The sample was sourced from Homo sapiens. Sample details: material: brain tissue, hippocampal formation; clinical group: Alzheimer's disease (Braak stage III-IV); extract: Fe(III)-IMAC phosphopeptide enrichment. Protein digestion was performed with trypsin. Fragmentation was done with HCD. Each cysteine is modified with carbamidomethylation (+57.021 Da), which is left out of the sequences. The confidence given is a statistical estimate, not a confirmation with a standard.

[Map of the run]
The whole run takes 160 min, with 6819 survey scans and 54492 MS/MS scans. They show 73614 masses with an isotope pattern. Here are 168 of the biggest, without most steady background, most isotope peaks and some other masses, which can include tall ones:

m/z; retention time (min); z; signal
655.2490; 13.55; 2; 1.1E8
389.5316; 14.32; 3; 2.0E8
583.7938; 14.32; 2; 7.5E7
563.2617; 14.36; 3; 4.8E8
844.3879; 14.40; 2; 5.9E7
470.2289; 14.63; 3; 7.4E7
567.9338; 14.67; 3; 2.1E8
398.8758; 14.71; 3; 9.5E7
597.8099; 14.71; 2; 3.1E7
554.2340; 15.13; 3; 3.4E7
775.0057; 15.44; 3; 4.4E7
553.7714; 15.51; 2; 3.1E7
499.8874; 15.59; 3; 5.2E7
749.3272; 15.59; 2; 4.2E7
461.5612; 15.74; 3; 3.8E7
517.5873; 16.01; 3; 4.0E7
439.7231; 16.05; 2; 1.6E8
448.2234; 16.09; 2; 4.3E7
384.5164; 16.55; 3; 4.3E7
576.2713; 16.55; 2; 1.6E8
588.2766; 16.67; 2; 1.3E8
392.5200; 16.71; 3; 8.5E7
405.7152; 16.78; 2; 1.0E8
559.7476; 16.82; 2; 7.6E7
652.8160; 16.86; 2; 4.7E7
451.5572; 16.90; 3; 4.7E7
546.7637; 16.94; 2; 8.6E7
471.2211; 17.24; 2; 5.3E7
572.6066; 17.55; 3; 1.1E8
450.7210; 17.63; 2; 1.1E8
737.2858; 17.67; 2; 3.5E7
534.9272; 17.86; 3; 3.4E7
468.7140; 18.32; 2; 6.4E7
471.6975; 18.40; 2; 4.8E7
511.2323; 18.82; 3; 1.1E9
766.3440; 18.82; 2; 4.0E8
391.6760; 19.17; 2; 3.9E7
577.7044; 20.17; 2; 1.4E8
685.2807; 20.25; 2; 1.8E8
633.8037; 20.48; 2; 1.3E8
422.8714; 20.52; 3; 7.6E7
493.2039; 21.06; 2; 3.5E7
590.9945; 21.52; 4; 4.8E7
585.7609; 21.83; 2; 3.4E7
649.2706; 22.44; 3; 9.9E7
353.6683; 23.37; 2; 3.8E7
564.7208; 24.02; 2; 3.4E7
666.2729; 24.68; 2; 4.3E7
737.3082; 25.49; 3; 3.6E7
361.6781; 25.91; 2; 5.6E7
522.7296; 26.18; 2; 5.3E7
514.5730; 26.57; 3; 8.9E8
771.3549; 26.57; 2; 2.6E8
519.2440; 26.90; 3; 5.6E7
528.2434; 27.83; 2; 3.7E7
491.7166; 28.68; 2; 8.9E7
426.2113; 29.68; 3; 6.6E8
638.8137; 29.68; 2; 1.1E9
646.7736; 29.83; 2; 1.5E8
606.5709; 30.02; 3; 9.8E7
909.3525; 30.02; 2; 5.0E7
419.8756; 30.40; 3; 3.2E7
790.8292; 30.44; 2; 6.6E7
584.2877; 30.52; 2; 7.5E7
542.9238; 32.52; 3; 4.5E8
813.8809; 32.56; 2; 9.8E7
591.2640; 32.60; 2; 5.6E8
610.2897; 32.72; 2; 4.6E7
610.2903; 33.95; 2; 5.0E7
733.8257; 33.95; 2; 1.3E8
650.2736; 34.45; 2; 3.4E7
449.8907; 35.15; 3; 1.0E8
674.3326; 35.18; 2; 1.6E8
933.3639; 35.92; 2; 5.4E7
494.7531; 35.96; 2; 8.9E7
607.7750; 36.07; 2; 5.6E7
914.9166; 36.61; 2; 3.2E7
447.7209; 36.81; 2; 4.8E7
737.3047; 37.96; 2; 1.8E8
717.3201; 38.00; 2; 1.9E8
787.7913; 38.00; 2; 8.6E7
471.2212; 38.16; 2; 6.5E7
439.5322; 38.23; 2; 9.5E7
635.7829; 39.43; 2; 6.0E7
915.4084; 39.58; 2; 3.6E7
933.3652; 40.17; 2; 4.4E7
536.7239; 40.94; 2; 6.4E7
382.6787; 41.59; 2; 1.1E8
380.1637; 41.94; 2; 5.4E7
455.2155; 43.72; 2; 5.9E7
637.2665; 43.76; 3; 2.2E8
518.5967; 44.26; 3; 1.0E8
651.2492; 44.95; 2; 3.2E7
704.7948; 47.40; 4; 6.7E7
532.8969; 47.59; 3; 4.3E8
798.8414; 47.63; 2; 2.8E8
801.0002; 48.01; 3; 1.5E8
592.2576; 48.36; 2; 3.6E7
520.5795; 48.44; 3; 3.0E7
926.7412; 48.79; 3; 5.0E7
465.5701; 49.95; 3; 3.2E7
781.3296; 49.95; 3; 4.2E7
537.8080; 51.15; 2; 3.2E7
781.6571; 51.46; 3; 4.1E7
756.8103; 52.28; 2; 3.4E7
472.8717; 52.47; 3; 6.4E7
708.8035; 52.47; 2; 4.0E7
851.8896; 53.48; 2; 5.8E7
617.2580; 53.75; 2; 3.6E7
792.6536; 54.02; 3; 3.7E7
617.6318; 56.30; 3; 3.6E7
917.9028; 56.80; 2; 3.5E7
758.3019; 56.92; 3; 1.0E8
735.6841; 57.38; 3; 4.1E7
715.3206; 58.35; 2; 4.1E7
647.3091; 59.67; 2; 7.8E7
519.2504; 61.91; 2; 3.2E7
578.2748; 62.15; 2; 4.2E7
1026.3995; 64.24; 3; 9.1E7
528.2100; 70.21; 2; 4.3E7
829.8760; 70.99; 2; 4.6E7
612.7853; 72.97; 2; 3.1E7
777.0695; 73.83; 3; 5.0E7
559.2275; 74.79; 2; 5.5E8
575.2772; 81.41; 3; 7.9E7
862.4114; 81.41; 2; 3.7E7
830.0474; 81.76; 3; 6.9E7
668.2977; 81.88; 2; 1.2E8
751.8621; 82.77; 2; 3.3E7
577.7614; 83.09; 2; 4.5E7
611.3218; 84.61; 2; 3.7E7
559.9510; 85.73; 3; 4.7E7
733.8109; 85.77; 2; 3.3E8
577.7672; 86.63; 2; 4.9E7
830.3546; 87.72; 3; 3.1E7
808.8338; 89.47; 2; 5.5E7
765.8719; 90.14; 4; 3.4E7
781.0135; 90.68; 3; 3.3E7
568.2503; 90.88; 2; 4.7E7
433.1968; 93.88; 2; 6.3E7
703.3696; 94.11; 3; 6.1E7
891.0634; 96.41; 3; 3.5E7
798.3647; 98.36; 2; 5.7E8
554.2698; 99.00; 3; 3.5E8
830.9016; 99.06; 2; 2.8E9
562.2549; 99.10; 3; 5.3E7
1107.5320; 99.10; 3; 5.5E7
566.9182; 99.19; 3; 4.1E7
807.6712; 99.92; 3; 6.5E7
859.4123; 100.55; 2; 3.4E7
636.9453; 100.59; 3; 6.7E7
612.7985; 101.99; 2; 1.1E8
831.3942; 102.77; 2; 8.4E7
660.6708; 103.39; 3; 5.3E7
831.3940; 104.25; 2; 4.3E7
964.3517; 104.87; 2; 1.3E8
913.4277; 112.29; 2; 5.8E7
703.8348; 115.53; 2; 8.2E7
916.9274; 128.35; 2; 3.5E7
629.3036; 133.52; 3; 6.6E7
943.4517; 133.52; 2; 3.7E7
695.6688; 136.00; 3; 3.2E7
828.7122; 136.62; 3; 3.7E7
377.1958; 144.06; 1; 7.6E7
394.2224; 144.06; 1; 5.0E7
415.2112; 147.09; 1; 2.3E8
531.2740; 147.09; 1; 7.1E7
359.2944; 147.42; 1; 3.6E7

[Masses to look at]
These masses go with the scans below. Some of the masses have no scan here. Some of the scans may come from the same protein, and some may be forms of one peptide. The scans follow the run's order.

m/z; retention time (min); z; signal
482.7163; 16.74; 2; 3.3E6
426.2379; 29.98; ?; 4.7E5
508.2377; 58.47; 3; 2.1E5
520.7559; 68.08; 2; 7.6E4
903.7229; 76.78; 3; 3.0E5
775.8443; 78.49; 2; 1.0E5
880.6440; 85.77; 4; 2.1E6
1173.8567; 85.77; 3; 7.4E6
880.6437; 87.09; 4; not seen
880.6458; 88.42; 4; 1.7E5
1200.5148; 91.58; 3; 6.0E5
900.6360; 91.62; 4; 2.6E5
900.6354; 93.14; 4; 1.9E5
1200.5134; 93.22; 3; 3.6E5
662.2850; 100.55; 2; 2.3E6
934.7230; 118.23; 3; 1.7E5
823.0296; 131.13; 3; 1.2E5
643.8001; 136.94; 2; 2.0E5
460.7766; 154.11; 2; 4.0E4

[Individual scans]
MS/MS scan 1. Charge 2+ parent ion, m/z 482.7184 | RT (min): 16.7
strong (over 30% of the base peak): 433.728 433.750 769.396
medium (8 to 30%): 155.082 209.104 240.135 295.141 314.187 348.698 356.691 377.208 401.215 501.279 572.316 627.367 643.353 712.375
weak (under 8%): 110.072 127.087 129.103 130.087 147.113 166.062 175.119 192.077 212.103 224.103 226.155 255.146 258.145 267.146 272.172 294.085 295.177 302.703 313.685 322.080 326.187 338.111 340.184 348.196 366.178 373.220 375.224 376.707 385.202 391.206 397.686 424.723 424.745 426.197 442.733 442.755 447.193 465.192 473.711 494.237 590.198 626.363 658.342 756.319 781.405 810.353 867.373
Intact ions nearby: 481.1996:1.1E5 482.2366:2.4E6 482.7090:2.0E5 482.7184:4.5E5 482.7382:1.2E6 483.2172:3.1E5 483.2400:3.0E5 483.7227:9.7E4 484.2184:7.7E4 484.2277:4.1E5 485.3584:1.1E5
Sequence: PGS[Phospho]AAQTPR
Reliability: high
Lower-ranked matches: none
Assignments: 175.119 y1, 272.172 y2, 373.220 y3, 501.279 y4, 572.316 y5, 643.353 y6, 810.353 y7, 867.373 y8, 155.082 b2, 322.080 b3, 255.146 y2-NH3, 712.375 y7-H3PO4, 356.691 y7-H3PO4^2+, 769.396 y8-H3PO4, 385.202 y8-H3PO4^2+, 224.103 b3-H3PO4, 295.141 b4-H3PO4, 366.178 b5-H3PO4, 494.237 b6-H3PO4, 127.087 a2, 294.085 a3, 433.728 precursor-H3PO4^2+, 473.711 precursor-H2O^2+

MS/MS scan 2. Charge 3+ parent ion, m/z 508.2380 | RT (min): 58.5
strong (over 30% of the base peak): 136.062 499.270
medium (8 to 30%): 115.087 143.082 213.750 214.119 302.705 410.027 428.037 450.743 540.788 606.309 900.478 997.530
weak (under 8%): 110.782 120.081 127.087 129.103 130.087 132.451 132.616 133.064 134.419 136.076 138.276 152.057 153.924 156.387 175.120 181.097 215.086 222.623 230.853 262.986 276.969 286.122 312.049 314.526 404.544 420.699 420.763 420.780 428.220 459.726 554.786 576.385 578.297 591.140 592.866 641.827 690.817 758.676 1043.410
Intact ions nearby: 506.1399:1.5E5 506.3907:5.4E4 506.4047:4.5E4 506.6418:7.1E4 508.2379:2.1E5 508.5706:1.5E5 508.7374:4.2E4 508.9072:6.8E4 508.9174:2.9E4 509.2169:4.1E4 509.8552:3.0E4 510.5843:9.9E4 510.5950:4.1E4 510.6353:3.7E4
Sequence: AAAMT[Phospho]PPEEELKR
Reliability: high
Lower-ranked matches: none
Assignments: 175.120 y1, 900.478 y7, 450.743 y7^2+, 997.530 y8, 499.270 y8^2+, 690.817 y11^2+, 143.082 b2, 214.119 b3, 540.788 y9-H3PO4^2+, 606.309 y10-H3PO4^2+, 641.827 y11-H3PO4^2+, 115.087 a2

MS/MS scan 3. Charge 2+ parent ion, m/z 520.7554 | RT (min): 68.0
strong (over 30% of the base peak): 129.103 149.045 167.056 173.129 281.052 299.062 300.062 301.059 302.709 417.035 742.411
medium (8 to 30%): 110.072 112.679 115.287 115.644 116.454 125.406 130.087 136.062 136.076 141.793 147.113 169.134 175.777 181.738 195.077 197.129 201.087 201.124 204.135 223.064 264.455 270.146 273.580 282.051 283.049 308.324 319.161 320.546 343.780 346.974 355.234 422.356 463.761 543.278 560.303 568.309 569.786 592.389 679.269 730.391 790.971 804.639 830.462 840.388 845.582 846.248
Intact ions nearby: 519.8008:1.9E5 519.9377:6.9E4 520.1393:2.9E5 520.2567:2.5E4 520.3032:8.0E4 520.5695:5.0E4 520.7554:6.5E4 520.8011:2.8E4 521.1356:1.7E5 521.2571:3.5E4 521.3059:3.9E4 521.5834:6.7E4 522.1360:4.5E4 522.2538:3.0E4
Sequence: TVS[Phospho]LQIDGK
Reliability: high
Lower-ranked matches: none
Assignments: 147.113 y1, 204.135 y2, 319.161 y3, 560.303 y5, 840.388 y7, 201.124 b2, 129.103 y1-H2O, 130.087 y1-NH3, 543.278 y5-NH3, 742.411 y7-H3PO4, 270.146 b3-H3PO4, 173.129 a2, 355.234 int LQI

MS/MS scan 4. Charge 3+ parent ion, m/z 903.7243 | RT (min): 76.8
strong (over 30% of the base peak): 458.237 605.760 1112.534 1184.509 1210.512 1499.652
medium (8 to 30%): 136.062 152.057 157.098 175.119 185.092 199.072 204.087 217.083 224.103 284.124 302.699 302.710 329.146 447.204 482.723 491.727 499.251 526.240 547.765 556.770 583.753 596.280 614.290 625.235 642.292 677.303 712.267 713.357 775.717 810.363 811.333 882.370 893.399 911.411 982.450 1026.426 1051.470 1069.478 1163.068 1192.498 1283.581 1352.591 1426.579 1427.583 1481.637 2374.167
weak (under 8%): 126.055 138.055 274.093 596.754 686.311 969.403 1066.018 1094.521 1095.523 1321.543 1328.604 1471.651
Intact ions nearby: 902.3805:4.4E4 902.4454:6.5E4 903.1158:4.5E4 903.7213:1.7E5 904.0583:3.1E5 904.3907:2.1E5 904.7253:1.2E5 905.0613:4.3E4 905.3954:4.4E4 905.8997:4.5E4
Sequence: LPGPGGSEDTASDVSEPSGSAVSS[Phospho]PGER
Reliability: fairly high
Lower-ranked matches: none
Assignments: 175.119 y1, 458.237 y4, 625.235 y5, 712.267 y6, 811.333 y7, 882.370 y8, 969.403 y9, 1026.426 y10, 1210.512 y12, 605.760 y12^2+, 1426.579 y14, 810.363 b9, 911.411 b10, 982.450 b11, 1069.478 b12, 1184.509 b13, 1283.581 b14, 1499.652 b16, 614.290 y6-H3PO4, 713.357 y7-H3PO4, 1112.534 y12-H3PO4, 1192.498 y12-H2O, 556.770 y12-H3PO4^2+, 596.754 y12-H2O^2+, 1321.543 y13-H2O, 1328.604 y14-H3PO4, 893.399 b10-H2O, 1051.470 b12-H2O, 1352.591 b15-H2O, 1481.637 b16-H2O, 1471.651 a16, 157.098 int PS-CO, 185.092 int PS, 199.072 int SE-H2O, 217.083 int SE, 284.124 int PGE, 329.146 int PSGS, 499.251 int PSGSAV, 1427.583 y14 13C

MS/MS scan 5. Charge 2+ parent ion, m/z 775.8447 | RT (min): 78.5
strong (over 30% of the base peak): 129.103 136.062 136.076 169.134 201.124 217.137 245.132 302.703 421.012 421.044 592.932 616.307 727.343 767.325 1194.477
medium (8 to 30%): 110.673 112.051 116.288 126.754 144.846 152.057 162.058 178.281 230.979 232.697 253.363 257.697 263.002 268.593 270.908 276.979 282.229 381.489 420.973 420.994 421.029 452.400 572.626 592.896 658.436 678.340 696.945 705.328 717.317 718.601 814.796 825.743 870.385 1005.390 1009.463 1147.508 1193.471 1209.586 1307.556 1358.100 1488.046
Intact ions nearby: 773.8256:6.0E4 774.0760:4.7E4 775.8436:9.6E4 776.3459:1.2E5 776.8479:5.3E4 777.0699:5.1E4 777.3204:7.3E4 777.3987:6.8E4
Sequence: LMLSTSEYSQS[Phospho]PK
Reliability: low
Lower-ranked matches: LMLSTSEY[Phospho]SQSPK - very low; LMLSTSEYS[Phospho]QSPK - very low
Assignments (best match): 1005.390 y8, 1193.471 y10, 245.132 b2, 129.103 y1-H2O, 217.137 a2, 767.325 precursor-NH3^2+, 136.076 Imm-Y

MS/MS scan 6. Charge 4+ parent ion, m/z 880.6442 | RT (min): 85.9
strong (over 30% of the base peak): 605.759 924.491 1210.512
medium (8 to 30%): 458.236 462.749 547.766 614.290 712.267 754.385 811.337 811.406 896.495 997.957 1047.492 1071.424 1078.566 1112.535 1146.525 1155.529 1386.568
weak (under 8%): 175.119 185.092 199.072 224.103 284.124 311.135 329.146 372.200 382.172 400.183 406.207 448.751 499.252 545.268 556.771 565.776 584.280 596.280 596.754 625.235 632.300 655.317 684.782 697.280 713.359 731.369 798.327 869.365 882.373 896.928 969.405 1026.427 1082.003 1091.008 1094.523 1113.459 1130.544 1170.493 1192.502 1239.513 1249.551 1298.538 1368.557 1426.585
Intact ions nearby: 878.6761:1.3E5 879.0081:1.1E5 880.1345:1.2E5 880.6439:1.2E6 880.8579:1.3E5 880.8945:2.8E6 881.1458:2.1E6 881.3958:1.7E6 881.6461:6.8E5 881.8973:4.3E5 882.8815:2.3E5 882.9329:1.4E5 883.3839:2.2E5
Compared with scan 4, this peptide measures about 810.40 Da heavier. Shared peaks include that scan's y6, y7, y8, y9, y10, y12, y12^2+ and y14.
Sequence: SAGRPDAVGLPGPGGSEDTASDVSEPSGSAVSS[Phospho]PGER
Reliability: medium
Lower-ranked matches: SAGRPDAVGLPGPGGSEDTASDVSEPSGSAVS[Phospho]SPGER - very low
Assignments (best match): 175.119 y1, 458.236 y4, 625.235 y5, 712.267 y6, 811.337 y7, 882.373 y8, 969.405 y9, 1026.427 y10, 1113.459 y11, 1210.512 y12, 605.759 y12^2+, 1426.585 y14, 1298.538 y27^2+, 372.200 b4, 584.280 b6, 655.317 b7, 754.385 b8, 811.406 b9, 406.207 b9^2+, 924.491 b10, 462.749 b10^2+, 1078.566 b12, 896.928 b20^2+, 997.957 b22^2+, 1047.492 b23^2+, 1091.008 b24^2+, 1155.529 b25^2+, 614.290 y6-H3PO4, 713.359 y7-H3PO4, 1112.535 y12-H3PO4, 1192.502 y12-H2O, 556.771 y12-H3PO4^2+, 596.754 y12-H2O^2+, 1249.551 y27-H3PO4^2+, 1082.003 b24-H2O^2+, 1146.525 b25-H2O^2+, 896.495 a10, 185.092 int PS, 284.124 int PDA, 329.146 int PSGS, 400.183 int PSGSA, 499.252 int PSGSAV

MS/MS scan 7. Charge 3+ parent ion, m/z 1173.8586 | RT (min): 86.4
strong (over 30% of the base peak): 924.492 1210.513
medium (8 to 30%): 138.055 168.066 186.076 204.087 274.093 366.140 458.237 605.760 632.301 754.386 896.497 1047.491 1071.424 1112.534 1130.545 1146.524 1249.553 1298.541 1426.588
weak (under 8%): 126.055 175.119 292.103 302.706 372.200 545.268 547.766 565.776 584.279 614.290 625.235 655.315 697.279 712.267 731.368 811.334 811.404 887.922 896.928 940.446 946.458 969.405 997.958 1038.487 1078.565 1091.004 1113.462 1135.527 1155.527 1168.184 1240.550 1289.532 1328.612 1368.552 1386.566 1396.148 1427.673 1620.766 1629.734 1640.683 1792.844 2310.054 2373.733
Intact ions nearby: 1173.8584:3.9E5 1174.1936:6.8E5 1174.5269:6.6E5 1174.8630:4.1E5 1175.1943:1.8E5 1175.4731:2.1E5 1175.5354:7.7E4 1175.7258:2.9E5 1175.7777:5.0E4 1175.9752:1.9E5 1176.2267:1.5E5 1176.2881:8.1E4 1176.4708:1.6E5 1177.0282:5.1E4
Sequence: SAGRPDAVGLPGPGGSEDTASDVSEPSGSAVSS[Phospho]PGER
Reliability: very low
Lower-ranked matches: SAGRPDAVGLPGPGGSEDTASDVSEPSGS[Phospho]AVSSPGER - very low; SAGRPDAVGLPGPGGSEDTASDVSEPS[Phospho]GSAVSSPGER - very low; SAGRPDAVGLPGPGGSEDTASDVSEPSGSAVS[Phospho]SPGER - very low
Assignments (best match): 175.119 y1, 458.237 y4, 625.235 y5, 712.267 y6, 811.334 y7, 969.405 y9, 1113.462 y11, 1210.513 y12, 605.760 y12^2+, 1426.588 y14, 1640.683 y16, 1298.541 y27^2+, 372.200 b4, 584.279 b6, 655.315 b7, 754.386 b8, 811.404 b9, 924.492 b10, 1078.565 b12, 1620.766 b18, 1792.844 b20, 896.928 b20^2+, 940.446 b21^2+, 997.958 b22^2+, 1047.491 b23^2+, 1091.004 b24^2+, 2310.054 b25, 1155.527 b25^2+, 614.290 y6-H3PO4, 1112.534 y12-H3PO4, 1328.612 y14-H3PO4, 1427.673 y15-H3PO4, 1629.734 y17-H3PO4, 1249.553 y27-H3PO4^2+, 1289.532 y27-H2O^2+, 887.922 b20-H2O^2+, 1038.487 b23-H2O^2+, 1146.524 b25-H2O^2+, 1396.148 b31-NH3^2+, 896.497 a10, 1168.184 precursor-NH3^3+

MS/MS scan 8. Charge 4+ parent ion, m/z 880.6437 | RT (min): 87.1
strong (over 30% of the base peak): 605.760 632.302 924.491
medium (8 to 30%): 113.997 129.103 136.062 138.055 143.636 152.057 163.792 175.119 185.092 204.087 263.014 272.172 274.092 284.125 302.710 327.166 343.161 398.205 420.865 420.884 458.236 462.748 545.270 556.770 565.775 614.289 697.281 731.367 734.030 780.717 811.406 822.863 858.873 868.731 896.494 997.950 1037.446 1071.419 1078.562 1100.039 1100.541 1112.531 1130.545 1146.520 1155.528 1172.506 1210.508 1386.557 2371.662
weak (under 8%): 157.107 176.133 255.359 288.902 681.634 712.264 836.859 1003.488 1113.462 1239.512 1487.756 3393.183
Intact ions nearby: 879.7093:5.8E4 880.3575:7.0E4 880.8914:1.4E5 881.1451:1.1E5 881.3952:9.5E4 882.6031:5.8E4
Relative to scan 4, the neutral mass is about 810.39 Da heavier. The peaks in common include that scan's y1, y4, y12 and y12^2+.
Sequence: SAGRPDAVGLPGPGGSEDTASDVSEPSGS[Phospho]AVSSPGER
Reliability: medium
Lower-ranked matches: SAGRPDAVGLPGPGGSEDTASDVSEPS[Phospho]GSAVSSPGER - very low
Assignments (best match): 175.119 y1, 458.236 y4, 545.270 y5, 632.302 y6, 731.367 y7, 1113.462 y11, 1210.508 y12, 605.760 y12^2+, 811.406 b9, 924.491 b10, 462.748 b10^2+, 1078.562 b12, 997.950 b22^2+, 1155.528 b25^2+, 157.107 y1-H2O, 614.289 y6-H2O, 1112.531 y12-H3PO4, 556.770 y12-H3PO4^2+, 1172.506 y25-H3PO4^2+, 1146.520 b25-H2O^2+, 896.494 a10, 185.092 int PS, 284.125 int PDA, 343.161 int DAVG

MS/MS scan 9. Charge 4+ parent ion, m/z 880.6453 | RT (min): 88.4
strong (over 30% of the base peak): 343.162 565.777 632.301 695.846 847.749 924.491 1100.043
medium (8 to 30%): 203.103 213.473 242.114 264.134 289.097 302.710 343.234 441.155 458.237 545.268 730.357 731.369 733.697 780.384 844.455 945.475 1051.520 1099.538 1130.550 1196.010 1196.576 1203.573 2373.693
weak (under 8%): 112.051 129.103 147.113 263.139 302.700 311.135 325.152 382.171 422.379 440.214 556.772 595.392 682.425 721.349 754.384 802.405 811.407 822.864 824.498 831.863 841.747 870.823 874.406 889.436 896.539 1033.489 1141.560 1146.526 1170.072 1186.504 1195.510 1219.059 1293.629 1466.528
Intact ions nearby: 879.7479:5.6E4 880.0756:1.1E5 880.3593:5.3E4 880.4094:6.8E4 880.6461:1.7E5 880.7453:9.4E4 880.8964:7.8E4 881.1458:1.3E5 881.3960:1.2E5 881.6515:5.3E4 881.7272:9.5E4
Sequence: SAGRPDAVGLPGPGGS[Phospho]EDTASDVSEPSGSAVSSPGER
Reliability: very low
Lower-ranked matches: SAGRPDAVGLPGPGGSEDTAS[Phospho]DVSEPSGSAVSSPGER - very low; SAGRPDAVGLPGPGGSEDTASDVS[Phospho]EPSGSAVSSPGER - very low; SAGRPDAVGLPGPGGSEDT[Phospho]ASDVSEPSGSAVSSPGER - very low
Assignments (best match): 458.237 y4, 545.268 y5, 632.301 y6, 731.369 y7, 802.405 y8, 889.436 y9, 1033.489 y11, 1130.550 y12, 565.777 y12^2+, 754.384 b8, 811.407 b9, 924.491 b10, 1195.510 b25^2+, 264.134 y5-H2O^2+, 556.772 y12-H2O^2+, 1146.526 b25-H3PO4^2+, 1186.504 b25-H2O^2+, 242.114 int PSG, 343.162 int DAVG, 440.214 int PDAVG, 1196.010 b25^2+ 13C

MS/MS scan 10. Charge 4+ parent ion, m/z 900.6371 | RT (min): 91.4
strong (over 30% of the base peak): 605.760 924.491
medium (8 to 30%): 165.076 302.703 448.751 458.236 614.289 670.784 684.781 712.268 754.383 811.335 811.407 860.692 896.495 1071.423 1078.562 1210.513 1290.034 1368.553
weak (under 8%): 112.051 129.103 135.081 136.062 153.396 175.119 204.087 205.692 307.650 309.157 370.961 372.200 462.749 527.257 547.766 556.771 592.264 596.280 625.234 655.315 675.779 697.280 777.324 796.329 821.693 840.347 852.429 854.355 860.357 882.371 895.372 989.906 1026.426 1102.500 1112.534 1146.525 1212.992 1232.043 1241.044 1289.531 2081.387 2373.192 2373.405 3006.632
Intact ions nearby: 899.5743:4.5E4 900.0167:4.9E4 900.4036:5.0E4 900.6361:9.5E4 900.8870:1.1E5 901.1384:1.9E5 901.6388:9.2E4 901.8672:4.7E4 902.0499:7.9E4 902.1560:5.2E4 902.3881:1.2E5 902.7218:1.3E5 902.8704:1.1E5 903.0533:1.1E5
Sequence: SAGRPDAVGLPGPGGSEDTAS[Phospho]DVSEPSGSAVSS[Phospho]PGER
Reliability: very low
Lower-ranked matches: SAGRPDAVGLPGPGGS[Phospho]EDTASDVSEPSGSAVSS[Phospho]PGER - very low; SAGRPDAVGLPGPGGSEDT[Phospho]ASDVSEPSGSAVSS[Phospho]PGER - very low; SAGRPDAVGLPGPGGSEDTASDVS[Phospho]EPSGSAVSS[Phospho]PGER - very low
Assignments (best match): 175.119 y1, 458.236 y4, 625.234 y5, 712.268 y6, 811.335 y7, 882.371 y8, 1026.426 y10, 1210.513 y12, 605.760 y12^2+, 372.200 b4, 655.315 b7, 754.383 b8, 811.407 b9, 924.491 b10, 462.749 b10^2+, 1078.562 b12, 527.257 y5-H3PO4, 614.289 y6-H3PO4, 307.650 y6-H3PO4^2+, 1112.534 y12-H3PO4, 556.771 y12-H3PO4^2+, 1289.531 y27-H3PO4^2+, 1146.525 b25-H3PO4^2+, 896.495 a10, 309.157 int PGPG, 1290.034 y27-H3PO4^2+ 13C

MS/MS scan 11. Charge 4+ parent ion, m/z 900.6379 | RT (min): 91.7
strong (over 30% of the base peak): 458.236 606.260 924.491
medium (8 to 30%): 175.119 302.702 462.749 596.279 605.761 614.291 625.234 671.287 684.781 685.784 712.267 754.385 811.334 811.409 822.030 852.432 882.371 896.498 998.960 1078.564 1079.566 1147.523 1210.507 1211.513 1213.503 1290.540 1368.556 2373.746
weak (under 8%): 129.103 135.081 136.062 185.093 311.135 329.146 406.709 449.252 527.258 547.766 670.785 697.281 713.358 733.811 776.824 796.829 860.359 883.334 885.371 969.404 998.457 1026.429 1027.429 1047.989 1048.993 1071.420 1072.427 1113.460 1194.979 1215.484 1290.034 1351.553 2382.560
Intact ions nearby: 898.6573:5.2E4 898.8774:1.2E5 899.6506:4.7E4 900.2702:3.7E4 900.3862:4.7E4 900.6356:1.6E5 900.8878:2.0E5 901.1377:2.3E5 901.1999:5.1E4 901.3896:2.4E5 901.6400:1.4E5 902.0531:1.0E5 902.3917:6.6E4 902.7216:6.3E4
Sequence: SAGRPDAVGLPGPGGS[Phospho]EDTASDVSEPSGSAVSS[Phospho]PGER
Reliability: very low
Lower-ranked matches: SAGRPDAVGLPGPGGSEDTAS[Phospho]DVSEPSGSAVSS[Phospho]PGER - very low; SAGRPDAVGLPGPGGSEDTASDVS[Phospho]EPSGSAVSS[Phospho]PGER - very low; SAGRPDAVGLPGPGGSEDT[Phospho]ASDVSEPSGSAVSS[Phospho]PGER - very low
Assignments (best match): 175.119 y1, 458.236 y4, 625.234 y5, 712.267 y6, 811.334 y7, 882.371 y8, 969.404 y9, 1026.429 y10, 1113.460 y11, 1210.507 y12, 605.761 y12^2+, 754.385 b8, 811.409 b9, 924.491 b10, 462.749 b10^2+, 1078.564 b12, 527.258 y5-H3PO4, 614.291 y6-H3PO4, 713.358 y7-H3PO4, 896.498 a10, 185.093 int PS, 329.146 int PSGS, 606.260 y12^2+ 13C, 1027.429 y10 13C, 1079.566 b12 13C, 1211.513 y12 13C

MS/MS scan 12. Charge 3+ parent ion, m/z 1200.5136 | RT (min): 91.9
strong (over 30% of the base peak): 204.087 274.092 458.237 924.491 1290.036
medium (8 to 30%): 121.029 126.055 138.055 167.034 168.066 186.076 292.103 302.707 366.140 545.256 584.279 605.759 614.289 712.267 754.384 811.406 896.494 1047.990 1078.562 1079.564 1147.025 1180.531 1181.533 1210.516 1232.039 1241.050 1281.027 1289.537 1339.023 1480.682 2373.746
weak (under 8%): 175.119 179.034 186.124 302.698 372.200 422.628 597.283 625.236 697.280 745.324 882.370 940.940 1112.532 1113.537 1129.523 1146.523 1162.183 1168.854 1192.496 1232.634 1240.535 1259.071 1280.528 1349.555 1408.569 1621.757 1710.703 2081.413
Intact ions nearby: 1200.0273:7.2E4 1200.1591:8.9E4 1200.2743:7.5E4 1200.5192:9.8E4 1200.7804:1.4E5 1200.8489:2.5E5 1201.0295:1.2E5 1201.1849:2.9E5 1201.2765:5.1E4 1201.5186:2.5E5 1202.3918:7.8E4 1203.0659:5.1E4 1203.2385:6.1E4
Against scan 4, the neutral mass is about 890.37 Da heavier. The peaks in common include that scan's y1, y4, y5, y6, y8, y12 and y12^2+.
Sequence: SAGRPDAVGLPGPGGSEDTASDVS[Phospho]EPSGSAVSS[Phospho]PGER
Reliability: medium
Lower-ranked matches: SAGRPDAVGLPGPGGSEDTAS[Phospho]DVSEPSGSAVSS[Phospho]PGER - very low; SAGRPDAVGLPGPGGS[Phospho]EDTASDVSEPSGSAVSS[Phospho]PGER - very low
Assignments (best match): 175.119 y1, 458.237 y4, 625.236 y5, 712.267 y6, 882.370 y8, 1210.516 y12, 605.759 y12^2+, 372.200 b4, 584.279 b6, 754.384 b8, 811.406 b9, 924.491 b10, 1078.562 b12, 1232.634 b14, 614.289 y6-H3PO4, 1112.532 y12-H3PO4, 1192.496 y12-H2O, 1408.569 y14-H3PO4, 1289.537 y27-H3PO4^2+, 1146.523 b25-H3PO4^2+, 896.494 a10, 1079.564 b12 13C, 1113.537 y12-H3PO4 13C, 1147.025 b25-H3PO4^2+ 13C, 1290.036 y27-H3PO4^2+ 13C

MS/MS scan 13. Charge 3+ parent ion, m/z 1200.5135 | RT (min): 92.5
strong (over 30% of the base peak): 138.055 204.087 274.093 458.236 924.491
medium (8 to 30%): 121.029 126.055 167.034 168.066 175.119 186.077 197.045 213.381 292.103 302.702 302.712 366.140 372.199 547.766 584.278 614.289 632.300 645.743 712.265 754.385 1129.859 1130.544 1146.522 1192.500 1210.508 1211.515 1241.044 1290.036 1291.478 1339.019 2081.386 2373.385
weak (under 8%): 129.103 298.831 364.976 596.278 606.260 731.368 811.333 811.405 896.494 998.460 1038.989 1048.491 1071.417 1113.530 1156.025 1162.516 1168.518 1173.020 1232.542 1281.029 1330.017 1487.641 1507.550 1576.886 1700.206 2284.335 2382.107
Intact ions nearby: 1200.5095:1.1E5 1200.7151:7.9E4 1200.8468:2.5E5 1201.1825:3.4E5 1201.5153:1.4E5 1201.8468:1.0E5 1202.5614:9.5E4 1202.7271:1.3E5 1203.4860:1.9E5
Sequence: SAGRPDAVGLPGPGGSEDTASDVSEPS[Phospho]GSAVSS[Phospho]PGER
Reliability: very low
Lower-ranked matches: SAGRPDAVGLPGPGGSEDTASDVSEPSGS[Phospho]AVSS[Phospho]PGER - very low; SAGRPDAVGLPGPGGSEDTASDVS[Phospho]EPSGSAVSS[Phospho]PGER - very low; SAGRPDAVGLPGPGGSEDTASDVSEPS[Phospho]GS[Phospho]AVSSPGER - very low
Assignments (best match): 175.119 y1, 458.236 y4, 712.265 y6, 811.333 y7, 645.743 y12^2+, 372.199 b4, 584.278 b6, 754.385 b8, 811.405 b9, 924.491 b10, 614.289 y6-H3PO4, 1192.500 y12-H3PO4, 1330.017 y27-NH3^2+, 1146.522 b25-H2O^2+, 896.494 a10

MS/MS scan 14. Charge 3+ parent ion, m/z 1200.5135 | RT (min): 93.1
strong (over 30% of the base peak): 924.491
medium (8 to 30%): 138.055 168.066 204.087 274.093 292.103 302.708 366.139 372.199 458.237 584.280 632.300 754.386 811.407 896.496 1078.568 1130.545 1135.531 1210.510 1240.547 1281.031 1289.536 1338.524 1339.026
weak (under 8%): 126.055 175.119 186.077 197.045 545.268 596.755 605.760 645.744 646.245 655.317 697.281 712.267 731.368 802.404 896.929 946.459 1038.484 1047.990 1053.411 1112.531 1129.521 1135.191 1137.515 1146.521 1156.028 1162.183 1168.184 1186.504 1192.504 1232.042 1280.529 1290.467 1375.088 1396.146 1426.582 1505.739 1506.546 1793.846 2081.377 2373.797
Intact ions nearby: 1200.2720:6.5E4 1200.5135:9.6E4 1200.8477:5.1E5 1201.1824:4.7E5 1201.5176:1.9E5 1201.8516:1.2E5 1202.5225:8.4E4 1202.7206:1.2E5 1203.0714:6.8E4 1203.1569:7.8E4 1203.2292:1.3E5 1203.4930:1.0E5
Compared with scan 4, the neutral mass is about 890.37 Da heavier. The peaks in common include that scan's y1, y4, y12, y12^2+ and y14.
Sequence: SAGRPDAVGLPGPGGSEDTAS[Phospho]DVSEPS[Phospho]GSAVSSPGER
Reliability: medium
Lower-ranked matches: SAGRPDAVGLPGPGGSEDT[Phospho]ASDVSEPS[Phospho]GSAVSSPGER - very low; SAGRPDAVGLPGPGGSEDTAS[Phospho]DVSEPSGS[Phospho]AVSSPGER - very low; SAGRPDAVGLPGPGGSEDTASDVS[Phospho]EPS[Phospho]GSAVSSPGER - very low
Assignments (best match): 175.119 y1, 458.237 y4, 545.268 y5, 632.300 y6, 731.368 y7, 802.404 y8, 946.459 y10, 1210.510 y12, 605.760 y12^2+, 1426.582 y14, 1338.524 y27^2+, 372.199 b4, 584.280 b6, 655.317 b7, 754.386 b8, 811.407 b9, 924.491 b10, 1078.568 b12, 1505.739 b17, 896.929 b20^2+, 1112.531 y12-H3PO4, 1192.504 y12-H2O, 596.755 y12-H2O^2+, 1289.536 y27-H3PO4^2+, 1038.484 b23-H3PO4^2+, 1146.521 b25-H3PO4^2+, 1186.504 b25-H2O^2+, 896.496 a10, 1339.026 y27^2+ 13C

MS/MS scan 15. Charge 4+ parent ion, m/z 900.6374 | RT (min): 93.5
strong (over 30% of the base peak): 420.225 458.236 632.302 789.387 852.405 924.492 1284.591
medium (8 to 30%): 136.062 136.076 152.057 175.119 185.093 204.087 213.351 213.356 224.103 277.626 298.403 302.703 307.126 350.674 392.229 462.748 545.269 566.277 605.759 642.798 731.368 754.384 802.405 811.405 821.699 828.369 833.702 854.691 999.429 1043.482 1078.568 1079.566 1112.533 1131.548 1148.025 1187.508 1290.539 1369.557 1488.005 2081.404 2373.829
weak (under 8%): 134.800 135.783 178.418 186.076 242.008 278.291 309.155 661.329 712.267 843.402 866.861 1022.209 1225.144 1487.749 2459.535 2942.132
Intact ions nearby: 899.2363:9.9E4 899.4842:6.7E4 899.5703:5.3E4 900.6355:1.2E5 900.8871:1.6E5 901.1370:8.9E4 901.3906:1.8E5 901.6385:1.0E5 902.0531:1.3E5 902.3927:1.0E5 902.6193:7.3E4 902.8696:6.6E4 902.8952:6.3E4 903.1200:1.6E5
Sequence: SAGRPDAVGLPGPGGS[Phospho]EDTASDVSEPS[Phospho]GSAVSSPGER
Reliability: very low
Lower-ranked matches: SAGRPDAVGLPGPGGS[Phospho]EDTASDVSEPSGS[Phospho]AVSSPGER - very low; SAGRPDAVGLPGPGGSEDT[Phospho]ASDVSEPS[Phospho]GSAVSSPGER - very low; SAGRPDAVGLPGPGGSEDT[Phospho]ASDVSEPSGS[Phospho]AVSSPGER - very low
Assignments (best match): 175.119 y1, 458.236 y4, 545.269 y5, 632.302 y6, 731.368 y7, 802.405 y8, 605.759 y12^2+, 754.384 b8, 811.405 b9, 924.492 b10, 462.748 b10^2+, 1078.568 b12, 1112.533 y12-H3PO4, 852.405 b19-H3PO4^2+, 309.155 int PGPG

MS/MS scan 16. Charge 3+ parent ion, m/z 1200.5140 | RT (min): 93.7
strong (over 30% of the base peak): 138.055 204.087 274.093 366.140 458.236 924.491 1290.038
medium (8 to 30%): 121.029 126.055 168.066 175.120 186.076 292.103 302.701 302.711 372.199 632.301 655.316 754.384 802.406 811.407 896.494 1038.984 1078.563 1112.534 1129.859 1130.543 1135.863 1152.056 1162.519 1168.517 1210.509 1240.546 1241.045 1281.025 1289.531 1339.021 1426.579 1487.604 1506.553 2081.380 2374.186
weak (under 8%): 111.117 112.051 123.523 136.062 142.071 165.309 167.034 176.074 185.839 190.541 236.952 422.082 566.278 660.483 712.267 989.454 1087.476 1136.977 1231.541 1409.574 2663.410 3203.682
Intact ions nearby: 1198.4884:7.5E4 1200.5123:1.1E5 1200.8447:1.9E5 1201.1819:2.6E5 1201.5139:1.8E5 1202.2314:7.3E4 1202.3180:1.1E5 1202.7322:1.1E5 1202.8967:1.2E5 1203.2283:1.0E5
Sequence: SAGRPDAVGLPGPGGSEDTAS[Phospho]DVSEPSGS[Phospho]AVSSPGER
Reliability: very low
Lower-ranked matches: SAGRPDAVGLPGPGGS[Phospho]EDTASDVSEPSGS[Phospho]AVSSPGER - very low; SAGRPDAVGLPGPGGSEDTASDVS[Phospho]EPSGS[Phospho]AVSSPGER - very low; SAGRPDAVGLPGPGGSEDTAS[Phospho]DVSEPS[Phospho]GSAVSSPGER - very low
Assignments (best match): 175.120 y1, 458.236 y4, 632.301 y6, 802.406 y8, 1210.509 y12, 1426.579 y14, 372.199 b4, 655.316 b7, 754.384 b8, 811.407 b9, 924.491 b10, 1078.563 b12, 1087.476 b23^2+, 1112.534 y12-H3PO4, 1289.531 y27-H3PO4^2+, 896.494 a10

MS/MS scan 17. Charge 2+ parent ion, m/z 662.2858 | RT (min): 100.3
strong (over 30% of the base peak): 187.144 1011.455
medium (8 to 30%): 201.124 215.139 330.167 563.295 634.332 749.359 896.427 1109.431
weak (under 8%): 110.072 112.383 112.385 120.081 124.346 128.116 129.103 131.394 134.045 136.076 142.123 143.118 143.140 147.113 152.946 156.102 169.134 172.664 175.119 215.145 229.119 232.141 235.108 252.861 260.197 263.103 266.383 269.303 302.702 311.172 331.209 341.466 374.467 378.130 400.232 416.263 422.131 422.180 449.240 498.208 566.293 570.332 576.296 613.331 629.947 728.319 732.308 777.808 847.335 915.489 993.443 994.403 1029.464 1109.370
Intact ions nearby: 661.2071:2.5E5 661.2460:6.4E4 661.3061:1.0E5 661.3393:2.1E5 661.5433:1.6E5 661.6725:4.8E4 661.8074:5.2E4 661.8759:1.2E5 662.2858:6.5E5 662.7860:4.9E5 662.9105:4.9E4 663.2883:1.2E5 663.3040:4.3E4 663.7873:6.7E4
Sequence: TIDFDAYS[Phospho]VGR
Reliability: high
Lower-ranked matches: none
Assignments: 175.119 y1, 232.141 y2, 331.209 y3, 498.208 y4, 732.308 y6, 847.335 y7, 994.403 y8, 1109.431 y9, 215.139 b2, 330.167 b3, 400.232 y4-H3PO4, 563.295 y5-H3PO4, 634.332 y6-H3PO4, 749.359 y7-H3PO4, 896.427 y8-H3PO4, 1011.455 y9-H3PO4, 187.144 a2, 201.124 int ID-CO, 229.119 int ID, 235.108 int AY, 263.103 int DF, 378.130 int DFD, 120.081 Imm-F, 136.076 Imm-Y

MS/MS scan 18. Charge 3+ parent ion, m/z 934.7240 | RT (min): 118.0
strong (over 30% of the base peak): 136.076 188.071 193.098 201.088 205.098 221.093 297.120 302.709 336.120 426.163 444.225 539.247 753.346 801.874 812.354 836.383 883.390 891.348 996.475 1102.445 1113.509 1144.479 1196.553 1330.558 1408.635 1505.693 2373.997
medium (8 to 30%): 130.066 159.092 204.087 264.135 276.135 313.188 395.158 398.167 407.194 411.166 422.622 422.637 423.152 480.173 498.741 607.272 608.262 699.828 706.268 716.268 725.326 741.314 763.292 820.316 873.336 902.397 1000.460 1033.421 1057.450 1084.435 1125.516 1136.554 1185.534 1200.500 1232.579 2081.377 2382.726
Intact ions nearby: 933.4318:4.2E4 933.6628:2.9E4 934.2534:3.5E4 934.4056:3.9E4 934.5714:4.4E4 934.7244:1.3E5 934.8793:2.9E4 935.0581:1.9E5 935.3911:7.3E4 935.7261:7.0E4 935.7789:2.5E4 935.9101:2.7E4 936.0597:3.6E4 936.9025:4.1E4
Sequence: unknown

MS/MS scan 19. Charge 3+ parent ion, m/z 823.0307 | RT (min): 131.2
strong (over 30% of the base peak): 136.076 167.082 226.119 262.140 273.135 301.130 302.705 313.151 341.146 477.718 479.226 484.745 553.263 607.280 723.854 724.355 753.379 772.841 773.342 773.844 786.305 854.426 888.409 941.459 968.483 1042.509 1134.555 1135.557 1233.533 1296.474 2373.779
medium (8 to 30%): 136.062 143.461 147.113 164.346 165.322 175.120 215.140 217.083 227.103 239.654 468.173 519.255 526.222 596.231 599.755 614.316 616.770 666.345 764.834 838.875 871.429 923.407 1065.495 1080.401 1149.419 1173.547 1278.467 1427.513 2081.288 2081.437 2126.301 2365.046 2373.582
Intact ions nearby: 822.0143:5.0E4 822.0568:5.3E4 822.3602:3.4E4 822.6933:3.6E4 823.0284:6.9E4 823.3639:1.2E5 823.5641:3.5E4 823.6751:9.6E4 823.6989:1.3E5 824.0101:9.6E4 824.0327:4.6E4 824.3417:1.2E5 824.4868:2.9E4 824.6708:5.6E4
Sequence: NWYQSMIPQSPS[Phospho]PPLDEQNR
Reliability: fairly high
Lower-ranked matches: none
Assignments: 175.120 y1, 871.429 y7, 968.483 y8, 484.745 y8^2+, 616.770 y10^2+, 772.841 y13^2+, 301.130 b2, 923.407 b7, 519.255 y9-H3PO4^2+, 1134.555 y10-H3PO4, 723.854 y13-H3PO4^2+, 273.135 a2, 313.151 int PQS, 136.076 Imm-Y, 724.355 y13-H3PO4^2+ 13C, 773.342 y13^2+ 13C, 773.844 y13^2+ 13C2

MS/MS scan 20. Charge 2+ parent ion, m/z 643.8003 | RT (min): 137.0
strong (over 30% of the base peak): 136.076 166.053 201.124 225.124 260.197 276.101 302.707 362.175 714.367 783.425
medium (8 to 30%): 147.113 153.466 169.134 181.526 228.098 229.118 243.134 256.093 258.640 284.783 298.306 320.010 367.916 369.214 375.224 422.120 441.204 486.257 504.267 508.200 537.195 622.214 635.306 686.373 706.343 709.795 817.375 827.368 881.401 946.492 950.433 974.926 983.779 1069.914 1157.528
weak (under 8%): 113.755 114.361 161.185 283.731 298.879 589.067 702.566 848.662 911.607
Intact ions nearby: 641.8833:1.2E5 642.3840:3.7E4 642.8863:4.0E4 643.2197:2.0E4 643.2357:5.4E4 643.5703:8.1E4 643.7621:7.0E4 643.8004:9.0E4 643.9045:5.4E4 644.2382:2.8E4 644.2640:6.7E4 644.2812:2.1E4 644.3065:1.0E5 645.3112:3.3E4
Sequence: [Acetyl]-SLYPS[Phospho]LEDLK
Reliability: high
Lower-ranked matches: none
Assignments: 147.113 y1, 260.197 y2, 375.224 y3, 504.267 y4, 881.401 y7, 441.204 y7^2+, 243.134 b2, 486.257 y4-H2O, 686.373 y6-H3PO4, 783.425 y7-H3PO4, 946.492 y8-H3PO4, 225.124 b2-H2O, 622.214 int PS[Phospho]LED, 136.076 Imm-Y

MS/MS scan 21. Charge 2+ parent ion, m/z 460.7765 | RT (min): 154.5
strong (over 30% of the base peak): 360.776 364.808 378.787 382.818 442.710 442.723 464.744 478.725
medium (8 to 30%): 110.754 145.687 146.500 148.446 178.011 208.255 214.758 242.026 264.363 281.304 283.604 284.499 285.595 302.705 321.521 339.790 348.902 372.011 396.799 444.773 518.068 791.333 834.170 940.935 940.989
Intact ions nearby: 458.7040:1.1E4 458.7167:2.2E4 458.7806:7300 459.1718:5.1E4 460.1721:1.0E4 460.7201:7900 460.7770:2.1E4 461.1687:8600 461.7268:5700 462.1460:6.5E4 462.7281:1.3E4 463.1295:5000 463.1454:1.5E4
Sequence: not identified

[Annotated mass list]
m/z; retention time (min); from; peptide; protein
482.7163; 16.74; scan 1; PGS[Phospho]AAQTPR; CRMP1
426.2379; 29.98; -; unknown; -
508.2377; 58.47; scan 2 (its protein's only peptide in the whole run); AAAMT[Phospho]PPEEELKR; RAB3GAP1 (rests on one peptide)
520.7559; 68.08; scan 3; TVS[Phospho]LQIDGK; DIRAS2
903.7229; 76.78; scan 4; LPGPGGSEDTASDVSEPSGSAVSS[Phospho]PGER; CRMP1
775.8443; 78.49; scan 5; LMLSTSEYSQS[Phospho]PK (site uncertain); TP53BP1
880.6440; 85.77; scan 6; SAGRPDAVGLPGPGGSEDTASDVSEPSGSAVSS[Phospho]PGER (site uncertain); CRMP1
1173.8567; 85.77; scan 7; SAGRPDAVGLPGPGGSEDTASDVSEPSGSAVSS[Phospho]PGER (site uncertain); CRMP1
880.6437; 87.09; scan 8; SAGRPDAVGLPGPGGSEDTASDVSEPSGS[Phospho]AVSSPGER (site uncertain); CRMP1
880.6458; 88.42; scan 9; SAGRPDAVGLPGPGGS[Phospho]EDTASDVSEPSGSAVSSPGER (site uncertain); CRMP1
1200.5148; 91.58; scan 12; SAGRPDAVGLPGPGGSEDTASDVS[Phospho]EPSGSAVSS[Phospho]PGER (uncertain); CRMP1, if the peptide is right
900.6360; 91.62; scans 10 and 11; SAGRPDAVGLPGPGGSEDTAS[Phospho]DVSEPSGSAVSS[Phospho]PGER (site uncertain); CRMP1
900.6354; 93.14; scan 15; SAGRPDAVGLPGPGGS[Phospho]EDTASDVSEPS[Phospho]GSAVSSPGER (only a guess); CRMP1, if the peptide is right
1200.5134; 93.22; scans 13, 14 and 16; SAGRPDAVGLPGPGGSEDTAS[Phospho]DVSEPS[Phospho]GSAVSSPGER (site uncertain); CRMP1
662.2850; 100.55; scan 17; TIDFDAYS[Phospho]VGR; CRMP1
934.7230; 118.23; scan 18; unknown; -
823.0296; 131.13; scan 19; NWYQSMIPQSPS[Phospho]PPLDEQNR; PDE4B
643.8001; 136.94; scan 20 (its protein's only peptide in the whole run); [Acetyl]-SLYPS[Phospho]LEDLK; SDCBP (or a close relative) (rests on one peptide)
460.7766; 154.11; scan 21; unknown; -

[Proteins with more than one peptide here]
- Scans 1, 4, 6, 7, 8, 9, 10, 11, 14 and 17: 4 peptides of Isoform LCRMP-1 of Dihydropyrimidinase-related protein 1 (CRMP1, Q14194-2). These scans cover residues 21-29, 47-57 and 66-102 of its 686 residues. Scans 12, 13, 15 and 16 may belong here too.